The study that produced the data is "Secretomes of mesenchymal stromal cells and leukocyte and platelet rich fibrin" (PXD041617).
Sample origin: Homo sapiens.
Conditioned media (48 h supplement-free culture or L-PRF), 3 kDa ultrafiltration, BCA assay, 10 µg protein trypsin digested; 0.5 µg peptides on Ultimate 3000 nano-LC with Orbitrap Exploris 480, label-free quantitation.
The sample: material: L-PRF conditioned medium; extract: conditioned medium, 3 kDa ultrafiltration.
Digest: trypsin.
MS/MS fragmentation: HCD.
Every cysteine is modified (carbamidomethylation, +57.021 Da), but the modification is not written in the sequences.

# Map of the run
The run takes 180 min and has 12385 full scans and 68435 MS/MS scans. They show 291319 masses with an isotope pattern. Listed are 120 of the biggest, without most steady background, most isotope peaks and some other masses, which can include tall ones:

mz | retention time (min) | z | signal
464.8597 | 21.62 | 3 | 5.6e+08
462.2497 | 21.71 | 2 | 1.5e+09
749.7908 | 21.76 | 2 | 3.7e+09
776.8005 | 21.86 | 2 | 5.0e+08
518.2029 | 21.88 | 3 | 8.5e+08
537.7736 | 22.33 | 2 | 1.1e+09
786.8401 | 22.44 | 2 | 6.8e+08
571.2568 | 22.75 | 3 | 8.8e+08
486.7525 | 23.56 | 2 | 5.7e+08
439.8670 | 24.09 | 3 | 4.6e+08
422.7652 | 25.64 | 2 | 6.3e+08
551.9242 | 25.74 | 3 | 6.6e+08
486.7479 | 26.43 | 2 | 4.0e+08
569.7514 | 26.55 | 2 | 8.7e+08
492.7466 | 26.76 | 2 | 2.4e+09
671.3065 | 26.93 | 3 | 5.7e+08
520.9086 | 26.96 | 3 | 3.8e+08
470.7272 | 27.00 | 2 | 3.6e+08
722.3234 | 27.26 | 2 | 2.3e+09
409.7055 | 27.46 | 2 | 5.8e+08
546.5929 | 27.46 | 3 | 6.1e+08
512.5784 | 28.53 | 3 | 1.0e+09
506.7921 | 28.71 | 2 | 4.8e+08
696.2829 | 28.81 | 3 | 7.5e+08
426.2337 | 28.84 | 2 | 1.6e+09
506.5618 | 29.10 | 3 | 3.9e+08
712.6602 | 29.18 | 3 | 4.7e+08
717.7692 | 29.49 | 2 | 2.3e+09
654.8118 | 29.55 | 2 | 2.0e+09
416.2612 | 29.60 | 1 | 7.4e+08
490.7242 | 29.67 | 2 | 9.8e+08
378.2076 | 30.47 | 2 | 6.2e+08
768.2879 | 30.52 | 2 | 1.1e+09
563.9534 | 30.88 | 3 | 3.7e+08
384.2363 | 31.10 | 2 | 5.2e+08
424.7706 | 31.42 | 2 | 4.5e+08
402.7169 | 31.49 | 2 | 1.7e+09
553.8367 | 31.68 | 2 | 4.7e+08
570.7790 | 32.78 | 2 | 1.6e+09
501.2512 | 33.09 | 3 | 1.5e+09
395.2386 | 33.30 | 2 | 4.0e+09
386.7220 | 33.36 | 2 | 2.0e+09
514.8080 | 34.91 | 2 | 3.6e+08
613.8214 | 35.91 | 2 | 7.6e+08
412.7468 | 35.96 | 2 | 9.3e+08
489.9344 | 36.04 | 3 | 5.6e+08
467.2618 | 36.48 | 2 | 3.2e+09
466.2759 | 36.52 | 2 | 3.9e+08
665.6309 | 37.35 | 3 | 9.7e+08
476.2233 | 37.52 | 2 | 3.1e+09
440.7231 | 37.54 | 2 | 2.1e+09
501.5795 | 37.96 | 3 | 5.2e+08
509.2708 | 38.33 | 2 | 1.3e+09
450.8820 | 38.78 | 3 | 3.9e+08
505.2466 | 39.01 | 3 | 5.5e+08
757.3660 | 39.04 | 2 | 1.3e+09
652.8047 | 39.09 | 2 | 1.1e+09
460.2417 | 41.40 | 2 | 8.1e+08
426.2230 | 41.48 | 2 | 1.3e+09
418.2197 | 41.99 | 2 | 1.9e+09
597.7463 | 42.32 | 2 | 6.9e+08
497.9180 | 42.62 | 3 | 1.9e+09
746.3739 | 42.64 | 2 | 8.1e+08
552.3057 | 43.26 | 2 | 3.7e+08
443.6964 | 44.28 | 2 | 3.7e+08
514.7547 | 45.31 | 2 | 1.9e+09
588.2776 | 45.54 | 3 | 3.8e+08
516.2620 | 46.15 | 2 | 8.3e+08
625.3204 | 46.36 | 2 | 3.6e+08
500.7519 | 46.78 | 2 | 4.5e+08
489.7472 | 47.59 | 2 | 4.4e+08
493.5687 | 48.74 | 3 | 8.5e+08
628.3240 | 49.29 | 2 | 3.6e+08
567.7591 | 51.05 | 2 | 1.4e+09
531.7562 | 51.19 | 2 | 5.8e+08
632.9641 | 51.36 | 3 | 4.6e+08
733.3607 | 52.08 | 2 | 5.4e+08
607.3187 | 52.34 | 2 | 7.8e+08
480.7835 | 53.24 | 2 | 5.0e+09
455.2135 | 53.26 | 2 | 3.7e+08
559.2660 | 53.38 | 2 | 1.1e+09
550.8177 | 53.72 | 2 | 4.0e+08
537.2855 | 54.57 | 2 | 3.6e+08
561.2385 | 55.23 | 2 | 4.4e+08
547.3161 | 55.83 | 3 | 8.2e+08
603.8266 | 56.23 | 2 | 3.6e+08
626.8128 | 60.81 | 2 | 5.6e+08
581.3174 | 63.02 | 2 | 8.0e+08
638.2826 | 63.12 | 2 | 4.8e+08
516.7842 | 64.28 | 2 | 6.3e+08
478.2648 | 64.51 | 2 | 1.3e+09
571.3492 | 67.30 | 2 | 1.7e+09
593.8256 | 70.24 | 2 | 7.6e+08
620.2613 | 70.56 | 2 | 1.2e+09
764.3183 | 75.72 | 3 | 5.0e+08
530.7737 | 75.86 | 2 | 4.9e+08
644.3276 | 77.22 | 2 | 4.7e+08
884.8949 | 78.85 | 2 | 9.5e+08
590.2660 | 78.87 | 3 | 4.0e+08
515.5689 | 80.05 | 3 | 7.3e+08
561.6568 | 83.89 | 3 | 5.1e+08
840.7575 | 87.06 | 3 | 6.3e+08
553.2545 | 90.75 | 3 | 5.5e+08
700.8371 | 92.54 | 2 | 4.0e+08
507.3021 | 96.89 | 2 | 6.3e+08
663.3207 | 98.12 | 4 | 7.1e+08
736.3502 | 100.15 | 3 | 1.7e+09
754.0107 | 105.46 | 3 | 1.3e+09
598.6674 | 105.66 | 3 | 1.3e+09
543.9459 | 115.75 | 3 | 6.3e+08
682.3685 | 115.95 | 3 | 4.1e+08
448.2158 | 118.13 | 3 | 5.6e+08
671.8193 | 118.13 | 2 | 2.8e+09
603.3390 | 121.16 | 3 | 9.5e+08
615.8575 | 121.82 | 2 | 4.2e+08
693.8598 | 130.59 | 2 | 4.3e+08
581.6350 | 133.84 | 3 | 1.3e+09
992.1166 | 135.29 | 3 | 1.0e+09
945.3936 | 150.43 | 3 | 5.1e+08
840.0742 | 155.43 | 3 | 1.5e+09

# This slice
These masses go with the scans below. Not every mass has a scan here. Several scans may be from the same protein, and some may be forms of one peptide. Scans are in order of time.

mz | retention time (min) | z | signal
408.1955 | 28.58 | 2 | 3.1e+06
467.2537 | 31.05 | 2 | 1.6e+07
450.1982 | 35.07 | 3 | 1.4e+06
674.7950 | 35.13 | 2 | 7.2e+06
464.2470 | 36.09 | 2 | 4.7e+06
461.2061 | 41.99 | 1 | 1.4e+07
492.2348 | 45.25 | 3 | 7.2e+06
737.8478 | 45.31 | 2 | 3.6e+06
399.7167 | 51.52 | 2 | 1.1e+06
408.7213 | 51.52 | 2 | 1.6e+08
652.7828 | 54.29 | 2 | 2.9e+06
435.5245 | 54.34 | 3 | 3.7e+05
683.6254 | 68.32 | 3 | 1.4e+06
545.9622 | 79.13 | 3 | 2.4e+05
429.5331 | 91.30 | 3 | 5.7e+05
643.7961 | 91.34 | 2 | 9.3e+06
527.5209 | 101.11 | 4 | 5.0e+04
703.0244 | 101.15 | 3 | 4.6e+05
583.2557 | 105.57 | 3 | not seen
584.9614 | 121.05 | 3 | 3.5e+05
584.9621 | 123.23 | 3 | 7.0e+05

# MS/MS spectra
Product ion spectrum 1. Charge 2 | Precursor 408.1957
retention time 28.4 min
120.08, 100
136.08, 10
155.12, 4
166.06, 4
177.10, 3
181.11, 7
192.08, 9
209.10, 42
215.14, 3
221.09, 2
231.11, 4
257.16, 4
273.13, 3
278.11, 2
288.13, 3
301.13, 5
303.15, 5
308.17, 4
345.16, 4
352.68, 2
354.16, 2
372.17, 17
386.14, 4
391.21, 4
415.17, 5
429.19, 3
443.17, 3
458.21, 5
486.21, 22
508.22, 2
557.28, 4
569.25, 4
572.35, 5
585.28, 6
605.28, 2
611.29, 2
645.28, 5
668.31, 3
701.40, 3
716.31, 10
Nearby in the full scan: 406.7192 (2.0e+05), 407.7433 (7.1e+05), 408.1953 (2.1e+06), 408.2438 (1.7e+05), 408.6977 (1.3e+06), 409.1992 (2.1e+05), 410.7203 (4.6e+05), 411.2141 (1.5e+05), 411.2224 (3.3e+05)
Putative IDs: no peptide assigned

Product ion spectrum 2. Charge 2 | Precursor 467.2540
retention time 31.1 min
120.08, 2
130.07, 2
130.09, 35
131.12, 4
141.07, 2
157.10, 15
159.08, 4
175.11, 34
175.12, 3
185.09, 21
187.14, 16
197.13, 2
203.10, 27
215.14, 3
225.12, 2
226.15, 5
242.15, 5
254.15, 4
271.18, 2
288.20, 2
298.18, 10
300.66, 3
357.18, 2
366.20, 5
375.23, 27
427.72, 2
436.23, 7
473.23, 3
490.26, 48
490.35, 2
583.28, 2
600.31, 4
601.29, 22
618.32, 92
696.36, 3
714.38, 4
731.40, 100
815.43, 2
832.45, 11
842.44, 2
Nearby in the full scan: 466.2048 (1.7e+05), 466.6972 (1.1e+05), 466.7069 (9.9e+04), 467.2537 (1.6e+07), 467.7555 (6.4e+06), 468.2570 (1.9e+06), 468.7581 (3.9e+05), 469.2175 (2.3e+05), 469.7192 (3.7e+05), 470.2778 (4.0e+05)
Putative IDs:
1. TTISENLR (likely)
Peak annotations: {"a2": 175.11, "y1": 175.12, "b2-18": 185.09, "internal-TI-28": 187.14, "internal-TI-18": 197.13, "b2": 203.10, "internal-TI": 215.14, "y2-17": 271.18, "y2": 288.20, "b3-18": 298.18, "y5-18^2": 300.66, "internal-ENL": 357.18, "y6^2": 366.20, "y5-18": 600.31, "y5-17": 601.29, "y5": 618.32, "y6-17": 714.38, "y6": 731.40, "y7-17": 815.43, "y7": 832.45}

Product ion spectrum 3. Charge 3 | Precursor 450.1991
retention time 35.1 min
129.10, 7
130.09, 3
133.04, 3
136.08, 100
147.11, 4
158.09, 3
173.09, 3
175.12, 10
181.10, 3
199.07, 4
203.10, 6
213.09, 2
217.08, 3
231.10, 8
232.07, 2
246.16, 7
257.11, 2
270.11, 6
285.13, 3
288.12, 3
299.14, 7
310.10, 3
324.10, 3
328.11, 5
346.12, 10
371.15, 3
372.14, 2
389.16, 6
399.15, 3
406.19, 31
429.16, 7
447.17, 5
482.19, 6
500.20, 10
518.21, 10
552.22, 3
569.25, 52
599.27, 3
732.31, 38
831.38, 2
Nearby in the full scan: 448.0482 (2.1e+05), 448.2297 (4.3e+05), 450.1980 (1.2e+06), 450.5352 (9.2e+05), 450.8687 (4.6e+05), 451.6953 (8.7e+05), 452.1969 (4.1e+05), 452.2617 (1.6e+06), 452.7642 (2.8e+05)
Putative IDs:
1. TEDTAVYYCAR (near certain)
Peak annotations: {"C(cam) immonium": 133.04, "Y immonium": 136.08, "y1-17": 158.09, "internal-TA": 173.09, "y1": 175.12, "internal-DT-18": 199.07, "a2": 203.10, "b2-18": 213.09, "internal-DT": 217.08, "b2": 231.10, "internal-CA": 232.07, "y2": 246.16, "internal-DTA-18": 270.11, "y4^2": 285.13, "internal-DTA": 288.12, "internal-YC": 324.10, "b3-18": 328.11, "b3": 346.12, "y3-17": 389.16, "y3": 406.19, "b4-18": 429.16, "b4": 447.17, "b5-18": 500.20, "b5": 518.21, "y4-17": 552.22, "y4": 569.25, "b6-18": 599.27, "y5": 732.31, "y6": 831.38}

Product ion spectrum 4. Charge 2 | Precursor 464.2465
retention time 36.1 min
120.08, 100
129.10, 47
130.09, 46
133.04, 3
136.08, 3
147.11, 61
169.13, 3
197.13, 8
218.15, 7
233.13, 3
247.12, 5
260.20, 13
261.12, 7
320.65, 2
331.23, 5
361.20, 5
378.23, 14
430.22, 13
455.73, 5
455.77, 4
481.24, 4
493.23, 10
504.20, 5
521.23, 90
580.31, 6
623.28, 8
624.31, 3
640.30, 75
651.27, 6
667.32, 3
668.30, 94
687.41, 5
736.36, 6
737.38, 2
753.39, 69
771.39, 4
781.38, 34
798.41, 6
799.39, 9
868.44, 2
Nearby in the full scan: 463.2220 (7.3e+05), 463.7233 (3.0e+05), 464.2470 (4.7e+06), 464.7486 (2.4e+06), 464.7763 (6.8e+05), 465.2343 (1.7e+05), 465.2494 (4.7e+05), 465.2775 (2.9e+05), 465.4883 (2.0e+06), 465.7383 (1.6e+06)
Putative IDs:
1. RFGCFLK (near certain)
Peak annotations: {"F immonium": 120.08, "y1-18": 129.10, "y1-17": 130.09, "C(cam) immonium": 133.04, "y1": 147.11, "y2": 260.20, "b4^2": 261.12, "b3": 361.20, "p-17^2": 455.73, "a4": 493.23, "b4-17": 504.20, "b4": 521.23, "y5": 624.31, "a5": 640.30, "b5-17": 651.27, "b5": 668.30, "a6": 753.39, "y6": 771.39, "b6": 781.38}

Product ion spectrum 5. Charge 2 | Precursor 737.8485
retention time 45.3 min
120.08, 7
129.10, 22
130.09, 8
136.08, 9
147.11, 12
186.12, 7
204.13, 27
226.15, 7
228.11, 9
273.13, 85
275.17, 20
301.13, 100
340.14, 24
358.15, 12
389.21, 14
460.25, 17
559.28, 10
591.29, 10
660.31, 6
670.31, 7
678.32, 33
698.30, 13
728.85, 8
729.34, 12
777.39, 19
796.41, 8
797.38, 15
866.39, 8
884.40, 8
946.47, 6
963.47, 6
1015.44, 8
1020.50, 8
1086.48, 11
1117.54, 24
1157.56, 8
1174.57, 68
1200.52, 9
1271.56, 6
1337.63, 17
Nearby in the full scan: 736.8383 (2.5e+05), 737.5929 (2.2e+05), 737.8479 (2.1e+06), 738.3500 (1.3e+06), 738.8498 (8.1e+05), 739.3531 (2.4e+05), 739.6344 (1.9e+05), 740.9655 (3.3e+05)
Putative IDs:
1. HYGPGWVSMANAGK (near certain)
Peak annotations: {"y1-18": 129.10, "y1-17": 130.09, "Y immonium": 136.08, "y1": 147.11, "y2-18": 186.12, "y2": 204.13, "a2": 273.13, "y3": 275.17, "b2": 301.13, "b3-18": 340.14, "b3": 358.15, "y4": 389.21, "y5": 460.25, "y11^2": 559.28, "y6": 591.29, "y7-18": 660.31, "a6": 670.31, "y7": 678.32, "b6": 698.30, "p-18^2": 728.85, "p-17^2": 729.34, "y8": 777.39, "b7": 797.38, "b8-18": 866.39, "b8": 884.40, "y9": 963.47, "b9": 1015.44, "y10": 1020.50, "b10": 1086.48, "y11": 1117.54, "y12": 1174.57, "b11": 1200.52, "b12": 1271.56, "y13": 1337.63}

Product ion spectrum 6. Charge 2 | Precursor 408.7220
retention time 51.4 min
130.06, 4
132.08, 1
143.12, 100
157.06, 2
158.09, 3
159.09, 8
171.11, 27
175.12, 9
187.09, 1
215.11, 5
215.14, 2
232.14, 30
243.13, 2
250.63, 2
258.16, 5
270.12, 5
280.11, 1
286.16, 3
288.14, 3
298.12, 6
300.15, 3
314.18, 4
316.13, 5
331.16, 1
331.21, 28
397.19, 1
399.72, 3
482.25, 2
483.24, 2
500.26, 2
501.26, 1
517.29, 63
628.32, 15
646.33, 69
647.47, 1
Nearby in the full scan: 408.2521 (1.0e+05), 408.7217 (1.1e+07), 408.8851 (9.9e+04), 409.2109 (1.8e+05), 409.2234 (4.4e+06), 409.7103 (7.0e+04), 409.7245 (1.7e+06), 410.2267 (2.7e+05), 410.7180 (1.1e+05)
Putative IDs:
1. GLEWVGR (near certain)
Peak annotations: {"a2": 143.12, "y1-17": 158.09, "W immonium": 159.09, "b2": 171.11, "y1": 175.12, "y2-17": 215.11, "internal-LE-28": 215.14, "y2": 232.14, "internal-LE": 243.13, "y4-17^2": 250.63, "internal-WV-28": 258.16, "internal-WV": 286.16, "internal-EW-28": 288.14, "internal-EW-18": 298.12, "b3": 300.15, "y3-17": 314.18, "internal-EW": 316.13, "y3": 331.21, "p-18^2": 399.72, "y4-17": 500.26, "y4": 517.29, "y5-18": 628.32, "y5": 646.33}

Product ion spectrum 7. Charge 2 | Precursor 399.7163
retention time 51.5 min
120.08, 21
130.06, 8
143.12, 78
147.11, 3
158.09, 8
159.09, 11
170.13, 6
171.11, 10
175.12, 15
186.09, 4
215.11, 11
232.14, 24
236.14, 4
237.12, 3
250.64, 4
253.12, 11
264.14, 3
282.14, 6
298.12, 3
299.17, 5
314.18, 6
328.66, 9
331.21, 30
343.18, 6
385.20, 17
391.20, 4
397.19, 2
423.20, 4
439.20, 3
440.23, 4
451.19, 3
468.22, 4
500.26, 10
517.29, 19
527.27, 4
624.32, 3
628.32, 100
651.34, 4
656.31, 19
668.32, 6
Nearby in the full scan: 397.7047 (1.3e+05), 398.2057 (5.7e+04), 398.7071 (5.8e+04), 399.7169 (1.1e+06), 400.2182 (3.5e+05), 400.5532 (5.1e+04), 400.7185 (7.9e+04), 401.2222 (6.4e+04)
Compared with scan 6, this peptide measures about 18.01 Da lighter. Recurring here: scan 6's b2, y1, y2, y3 and y4. Shifted by that mass: that scan's b3 to 282.14, y5 to 628.32.
Putative IDs:
1. GLE[Dehydrated]WVGR (very likely)
Peak annotations: {"a2": 143.12, "y1-17": 158.09, "W immonium": 159.09, "b2": 171.11, "y1": 175.12, "y2-17": 215.11, "y2": 232.14, "y4-17^2": 250.64, "b3-18": 264.14, "b3": 282.14, "internal-E[Dehydrated]W": 298.12, "y3-17": 314.18, "y3": 331.21, "internal-WVG": 343.18, "p-17^2": 391.20, "internal-E[Dehydrated]WV": 397.19, "a4": 440.23, "b4": 468.22, "y4-17": 500.26, "y4": 517.29, "b6": 624.32, "y5": 628.32}

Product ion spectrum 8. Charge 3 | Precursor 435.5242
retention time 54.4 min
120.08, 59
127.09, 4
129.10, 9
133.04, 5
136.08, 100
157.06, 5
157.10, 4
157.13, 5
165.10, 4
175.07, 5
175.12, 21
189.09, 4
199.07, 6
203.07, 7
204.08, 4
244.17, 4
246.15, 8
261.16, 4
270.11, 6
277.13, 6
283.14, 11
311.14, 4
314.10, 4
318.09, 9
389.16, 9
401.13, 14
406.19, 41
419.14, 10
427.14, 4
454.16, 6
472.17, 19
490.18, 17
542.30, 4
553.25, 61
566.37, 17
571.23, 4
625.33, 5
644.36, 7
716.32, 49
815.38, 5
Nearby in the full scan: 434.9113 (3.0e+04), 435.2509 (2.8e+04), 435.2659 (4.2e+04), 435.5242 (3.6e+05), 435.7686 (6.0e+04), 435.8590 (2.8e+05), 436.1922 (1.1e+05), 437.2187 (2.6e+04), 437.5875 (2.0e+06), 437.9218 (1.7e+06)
Putative IDs:
1. SEDSAVYFCAR (near certain)
Peak annotations: {"F immonium": 120.08, "C(cam) immonium": 133.04, "Y immonium": 136.08, "internal-DS-28": 175.07, "y1": 175.12, "a2": 189.09, "b2-18": 199.07, "internal-DS": 203.07, "y2": 246.15, "y4^2": 277.13, "internal-YF-28": 283.14, "internal-YF": 311.14, "b3-18": 314.10, "y3-17": 389.16, "b4-18": 401.13, "y3": 406.19, "b4": 419.14, "b5-18": 472.17, "b5": 490.18, "y4": 553.25, "b6-18": 571.23, "y5": 716.32, "y6": 815.38}

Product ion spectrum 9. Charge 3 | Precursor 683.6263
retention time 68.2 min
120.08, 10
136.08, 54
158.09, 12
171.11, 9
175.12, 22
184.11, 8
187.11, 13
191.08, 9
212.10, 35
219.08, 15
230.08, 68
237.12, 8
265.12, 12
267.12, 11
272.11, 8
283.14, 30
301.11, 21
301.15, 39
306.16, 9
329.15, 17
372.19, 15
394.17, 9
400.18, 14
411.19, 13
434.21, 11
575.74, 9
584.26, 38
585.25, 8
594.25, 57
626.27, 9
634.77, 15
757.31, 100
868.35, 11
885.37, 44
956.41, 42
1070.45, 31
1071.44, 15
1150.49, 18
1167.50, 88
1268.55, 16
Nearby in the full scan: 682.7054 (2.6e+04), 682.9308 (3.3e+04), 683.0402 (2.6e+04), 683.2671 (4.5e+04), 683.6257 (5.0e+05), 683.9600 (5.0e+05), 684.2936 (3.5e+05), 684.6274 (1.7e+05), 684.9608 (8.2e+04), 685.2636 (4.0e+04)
Putative IDs:
1. GGDVASMYTPNAQYCQMR (near certain)
Peak annotations: {"Y immonium": 136.08, "y1-17": 158.09, "internal-VA": 171.11, "y1": 175.12, "internal-PN-28": 184.11, "internal-SM-28": 191.08, "internal-PN": 212.10, "internal-SM": 219.08, "b3": 230.08, "internal-YT-28": 237.12, "internal-YT": 265.12, "internal-PNA": 283.14, "a4": 301.15, "y2": 306.16, "b4": 329.15, "a5": 372.19, "b5": 400.18, "y3": 434.21, "y9-17^2": 575.74, "y9^2": 584.26, "y4": 594.25, "y10-17^2": 626.27, "y10^2": 634.77, "y5": 757.31, "y6-17": 868.35, "y6": 885.37, "y7": 956.41, "y8": 1070.45, "y9-17": 1150.49, "y9": 1167.50, "y10": 1268.55}

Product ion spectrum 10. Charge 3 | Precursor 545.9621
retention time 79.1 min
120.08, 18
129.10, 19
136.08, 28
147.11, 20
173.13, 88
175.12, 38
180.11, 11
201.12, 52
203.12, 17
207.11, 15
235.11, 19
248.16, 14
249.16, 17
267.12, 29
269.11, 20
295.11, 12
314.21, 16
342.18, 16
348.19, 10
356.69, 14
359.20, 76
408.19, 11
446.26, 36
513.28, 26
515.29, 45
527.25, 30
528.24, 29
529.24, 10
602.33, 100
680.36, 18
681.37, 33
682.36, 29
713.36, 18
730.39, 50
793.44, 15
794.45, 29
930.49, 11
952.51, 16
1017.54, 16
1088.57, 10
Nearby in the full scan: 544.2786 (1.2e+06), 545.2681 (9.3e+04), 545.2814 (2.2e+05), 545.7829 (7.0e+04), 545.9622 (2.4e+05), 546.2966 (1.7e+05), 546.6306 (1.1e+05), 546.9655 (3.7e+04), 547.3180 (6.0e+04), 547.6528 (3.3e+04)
Putative IDs:
1. SLIYAASSLQSGVPSR (near certain)
Peak annotations: {"Y immonium": 136.08, "a2": 173.13, "y1": 175.12, "y3^2": 180.11, "b2": 201.12, "internal-YA-28": 207.11, "internal-YA": 235.11, "b3": 314.21, "y3-17": 342.18, "internal-IYA": 348.19, "y7-18^2": 356.69, "y3": 359.20, "y5": 515.29, "y6": 602.33, "y7-17": 713.36, "y7": 730.39, "y9": 930.49, "y10": 1017.54, "y11": 1088.57}

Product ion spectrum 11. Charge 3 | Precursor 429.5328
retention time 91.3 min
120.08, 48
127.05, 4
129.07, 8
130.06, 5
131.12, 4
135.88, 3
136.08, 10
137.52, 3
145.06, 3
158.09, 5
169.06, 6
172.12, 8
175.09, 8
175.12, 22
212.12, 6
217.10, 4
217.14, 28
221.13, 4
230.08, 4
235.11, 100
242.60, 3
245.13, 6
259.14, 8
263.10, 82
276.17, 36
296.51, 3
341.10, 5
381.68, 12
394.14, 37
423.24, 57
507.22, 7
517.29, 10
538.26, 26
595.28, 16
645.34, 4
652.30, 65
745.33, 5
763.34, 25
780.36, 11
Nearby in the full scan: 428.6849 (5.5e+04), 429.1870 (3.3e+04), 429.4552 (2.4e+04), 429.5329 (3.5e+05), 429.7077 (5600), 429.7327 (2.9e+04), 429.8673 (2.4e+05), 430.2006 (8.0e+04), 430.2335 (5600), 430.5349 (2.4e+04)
Putative IDs:
1. DFMIQGGDFTR (near certain)
Peak annotations: {"F immonium": 120.08, "y1-17": 158.09, "y1": 175.12, "y3^2": 212.12, "internal-MI-28": 217.14, "internal-GGD": 230.08, "a2": 235.11, "internal-MI": 245.13, "y2-17": 259.14, "b2": 263.10, "y2": 276.17, "y7-18^2": 381.68, "b3": 394.14, "y3": 423.24, "b4": 507.22, "y4": 538.26, "y5": 595.28, "y6": 652.30, "y7-17": 763.34, "y7": 780.36}

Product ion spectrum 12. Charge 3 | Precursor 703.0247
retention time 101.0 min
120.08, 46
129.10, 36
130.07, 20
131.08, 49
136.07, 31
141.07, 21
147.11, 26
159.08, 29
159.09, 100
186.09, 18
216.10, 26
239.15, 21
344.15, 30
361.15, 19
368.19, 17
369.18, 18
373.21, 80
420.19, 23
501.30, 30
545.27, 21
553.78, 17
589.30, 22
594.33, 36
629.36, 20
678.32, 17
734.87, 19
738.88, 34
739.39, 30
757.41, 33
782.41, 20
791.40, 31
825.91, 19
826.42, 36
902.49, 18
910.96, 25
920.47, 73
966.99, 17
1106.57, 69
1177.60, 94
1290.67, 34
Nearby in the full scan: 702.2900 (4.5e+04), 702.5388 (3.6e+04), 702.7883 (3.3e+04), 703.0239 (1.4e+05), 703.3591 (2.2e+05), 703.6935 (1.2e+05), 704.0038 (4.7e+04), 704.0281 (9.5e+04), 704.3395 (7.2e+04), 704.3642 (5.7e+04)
Putative IDs:
1. ASQGISSWLAWYQQKPEK (near certain)
Peak annotations: {"y1-18": 129.10, "y2-17^2": 130.07, "a2": 131.08, "Y immonium": 136.07, "b2-18": 141.07, "y1": 147.11, "b2": 159.08, "W immonium": 159.09, "internal-QG": 186.09, "internal-SQ": 216.10, "b4": 344.15, "internal-SSW": 361.15, "y3": 373.21, "internal-YQQ": 420.19, "y4": 501.30, "y8-17^2": 545.27, "y8^2": 553.78, "y9^2": 589.30, "y5": 629.36, "y11^2": 738.88, "y6-18": 739.39, "y6": 757.41, "y12^2": 782.41, "y13^2": 825.91, "y15^2": 910.96, "y7": 920.47, "y8": 1106.57, "y9": 1177.60, "y10": 1290.67}

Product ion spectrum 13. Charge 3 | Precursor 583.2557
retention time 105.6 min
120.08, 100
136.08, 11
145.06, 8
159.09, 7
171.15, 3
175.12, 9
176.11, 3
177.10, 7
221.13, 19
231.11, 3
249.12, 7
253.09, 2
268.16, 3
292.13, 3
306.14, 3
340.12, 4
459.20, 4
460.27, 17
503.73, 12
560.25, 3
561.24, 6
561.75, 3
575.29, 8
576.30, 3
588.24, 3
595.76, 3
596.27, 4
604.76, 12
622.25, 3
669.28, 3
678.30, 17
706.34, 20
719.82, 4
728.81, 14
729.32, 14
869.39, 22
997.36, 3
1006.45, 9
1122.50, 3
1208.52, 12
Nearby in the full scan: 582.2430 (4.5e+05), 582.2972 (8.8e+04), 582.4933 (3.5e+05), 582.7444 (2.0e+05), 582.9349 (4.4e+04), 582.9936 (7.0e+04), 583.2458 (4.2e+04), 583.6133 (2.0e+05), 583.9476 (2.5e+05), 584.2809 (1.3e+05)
Putative IDs:
1. SGFTFSDHYMDWVR (near certain)
Peak annotations: {"F immonium": 120.08, "Y immonium": 136.08, "b2": 145.06, "W immonium": 159.09, "y1": 175.12, "internal-FT-28": 221.13, "internal-FT-18": 231.11, "internal-FT": 249.12, "internal-DH": 253.09, "b3": 292.13, "internal-GFT": 306.14, "internal-SDH": 340.12, "y3": 460.27, "y7^2": 503.73, "y8^2": 561.24, "y4": 575.29, "y9-18^2": 595.76, "y9^2": 604.76, "y10-18^2": 669.28, "y10^2": 678.30, "y5": 706.34, "y11-18^2": 719.82, "y11^2": 728.81, "y11^2+i": 729.32, "y6": 869.39, "y7": 1006.45, "y9": 1208.52}

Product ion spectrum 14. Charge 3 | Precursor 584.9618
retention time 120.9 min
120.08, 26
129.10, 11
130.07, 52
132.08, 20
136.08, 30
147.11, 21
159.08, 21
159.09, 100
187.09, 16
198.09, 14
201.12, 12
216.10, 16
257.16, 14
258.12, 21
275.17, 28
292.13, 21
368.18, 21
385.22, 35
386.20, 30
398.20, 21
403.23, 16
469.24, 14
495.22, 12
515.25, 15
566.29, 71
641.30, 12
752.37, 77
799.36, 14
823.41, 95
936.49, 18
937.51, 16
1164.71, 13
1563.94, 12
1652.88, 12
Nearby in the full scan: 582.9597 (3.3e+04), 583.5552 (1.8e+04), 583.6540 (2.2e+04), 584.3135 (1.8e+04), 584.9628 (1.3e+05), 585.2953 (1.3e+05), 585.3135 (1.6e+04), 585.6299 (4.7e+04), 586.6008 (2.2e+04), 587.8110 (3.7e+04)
Against scan 12, the neutral mass is about 354.19 Da lighter. Shared peaks include scan 12's b2 and y1. Moved by the same mass: that scan's y5 to 275.17 (y2 here), y6 to 403.23 (y3 here), y7 to 566.29 (y4 here), y8 to 752.37 (y5 here), y9 to 823.41 (y6 here).
Putative IDs:
1. ASQGISSWLAWYQQK (near certain)
Peak annotations: {"y1-18": 129.10, "Y immonium": 136.08, "y1": 147.11, "b2": 159.08, "W immonium": 159.09, "internal-SQ-18": 198.09, "internal-IS": 201.12, "internal-SQ": 216.10, "y2-18": 257.16, "y2": 275.17, "internal-YQ": 292.13, "y3-18": 385.22, "y3-17": 386.20, "y3": 403.23, "y4": 566.29, "y5": 752.37, "y6": 823.41, "y7": 936.49}

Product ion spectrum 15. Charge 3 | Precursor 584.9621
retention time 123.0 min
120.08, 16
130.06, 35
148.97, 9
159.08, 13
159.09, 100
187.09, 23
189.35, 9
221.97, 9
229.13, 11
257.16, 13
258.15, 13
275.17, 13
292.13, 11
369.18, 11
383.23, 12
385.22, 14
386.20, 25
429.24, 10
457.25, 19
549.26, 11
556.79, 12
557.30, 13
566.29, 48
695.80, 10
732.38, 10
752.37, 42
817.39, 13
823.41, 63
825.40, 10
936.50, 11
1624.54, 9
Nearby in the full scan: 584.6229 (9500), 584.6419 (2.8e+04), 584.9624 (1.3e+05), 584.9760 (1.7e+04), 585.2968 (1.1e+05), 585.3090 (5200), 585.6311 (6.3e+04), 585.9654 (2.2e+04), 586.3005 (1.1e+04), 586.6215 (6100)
Same precursor as scan 14, but 2 min later. The peaks in common include that scan's b2, y2, y4, y5, y6 and y7.
Putative IDs:
1. ASQGISSWLAWYQQK (near certain)
Peak annotations: {"b2": 159.08, "W immonium": 159.09, "y2-17": 258.15, "y2": 275.17, "y3-18": 385.22, "y3-17": 386.20, "b5": 457.25, "y4-17": 549.26, "y4": 566.29, "y5": 752.37, "b8": 817.39, "y6": 823.41, "y7": 936.50}

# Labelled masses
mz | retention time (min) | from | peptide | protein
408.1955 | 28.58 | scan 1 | unknown | -
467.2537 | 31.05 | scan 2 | TTISENLR (uncertain) | -
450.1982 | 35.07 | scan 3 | TEDTAVYYCAR | IGHV3-72
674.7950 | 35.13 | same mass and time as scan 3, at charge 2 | TEDTAVYYCAR | IGHV3-72
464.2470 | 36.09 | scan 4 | RFGCFLK | KLKB1
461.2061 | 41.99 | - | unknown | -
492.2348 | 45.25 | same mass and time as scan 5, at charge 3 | HYGPGWVSMANAGK | PPIB
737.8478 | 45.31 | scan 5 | HYGPGWVSMANAGK | PPIB
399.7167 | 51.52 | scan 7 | GLE[Dehydrated]WVGR | IGHV3-72 (or a close relative)
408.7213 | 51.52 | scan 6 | GLEWVGR | IGHV3-72 (or a close relative)
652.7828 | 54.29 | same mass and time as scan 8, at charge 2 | SEDSAVYFCAR | -
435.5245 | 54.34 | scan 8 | SEDSAVYFCAR | -
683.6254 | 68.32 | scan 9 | GGDVASMYTPNAQYCQMR | KLKB1
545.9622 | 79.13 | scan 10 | SLIYAASSLQSGVPSR | IGKV1D-16
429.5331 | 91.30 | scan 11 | DFMIQGGDFTR | PPIB
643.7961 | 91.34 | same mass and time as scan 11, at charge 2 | DFMIQGGDFTR | PPIB
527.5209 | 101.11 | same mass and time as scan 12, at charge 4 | ASQGISSWLAWYQQKPEK | IGKV1D-16
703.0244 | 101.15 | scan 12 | ASQGISSWLAWYQQKPEK | IGKV1D-16
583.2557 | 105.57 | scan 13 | SGFTFSDHYMDWVR | IGHV3-72
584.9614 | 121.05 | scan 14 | ASQGISSWLAWYQQK | IGKV1D-16 (or a close relative)
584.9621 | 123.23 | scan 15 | ASQGISSWLAWYQQK | IGKV1D-16 (or a close relative)

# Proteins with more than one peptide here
- Scans 3, 6, 7 and 13: 3 peptides of Immunoglobulin heavy variable 3-72 (IGHV3-72, A0A0B4J1Y9). These scans cover residues 44-57, 63-69 and 109-119 of its 119 residues. 1 of the peptides could also come from a close relative.
- Scans 4 and 9: 2 peptides of Plasma kallikrein (KLKB1, P03952). These scans cover residues 33-50 and 74-80 of its 638 residues.
- Scans 5 and 11: 2 peptides of Peptidyl-prolyl cis-trans isomerase B (PPIB, P23284). These scans cover residues 99-109 and 132-145 of its 216 residues.
- Scans 10, 12, 14 and 15: 3 peptides of Immunoglobulin kappa variable 1D-16 (IGKV1D-16, P01601). These scans cover residues 47-64 and 68-83 of its 117 residues. 1 of the peptides could also come from a close relative.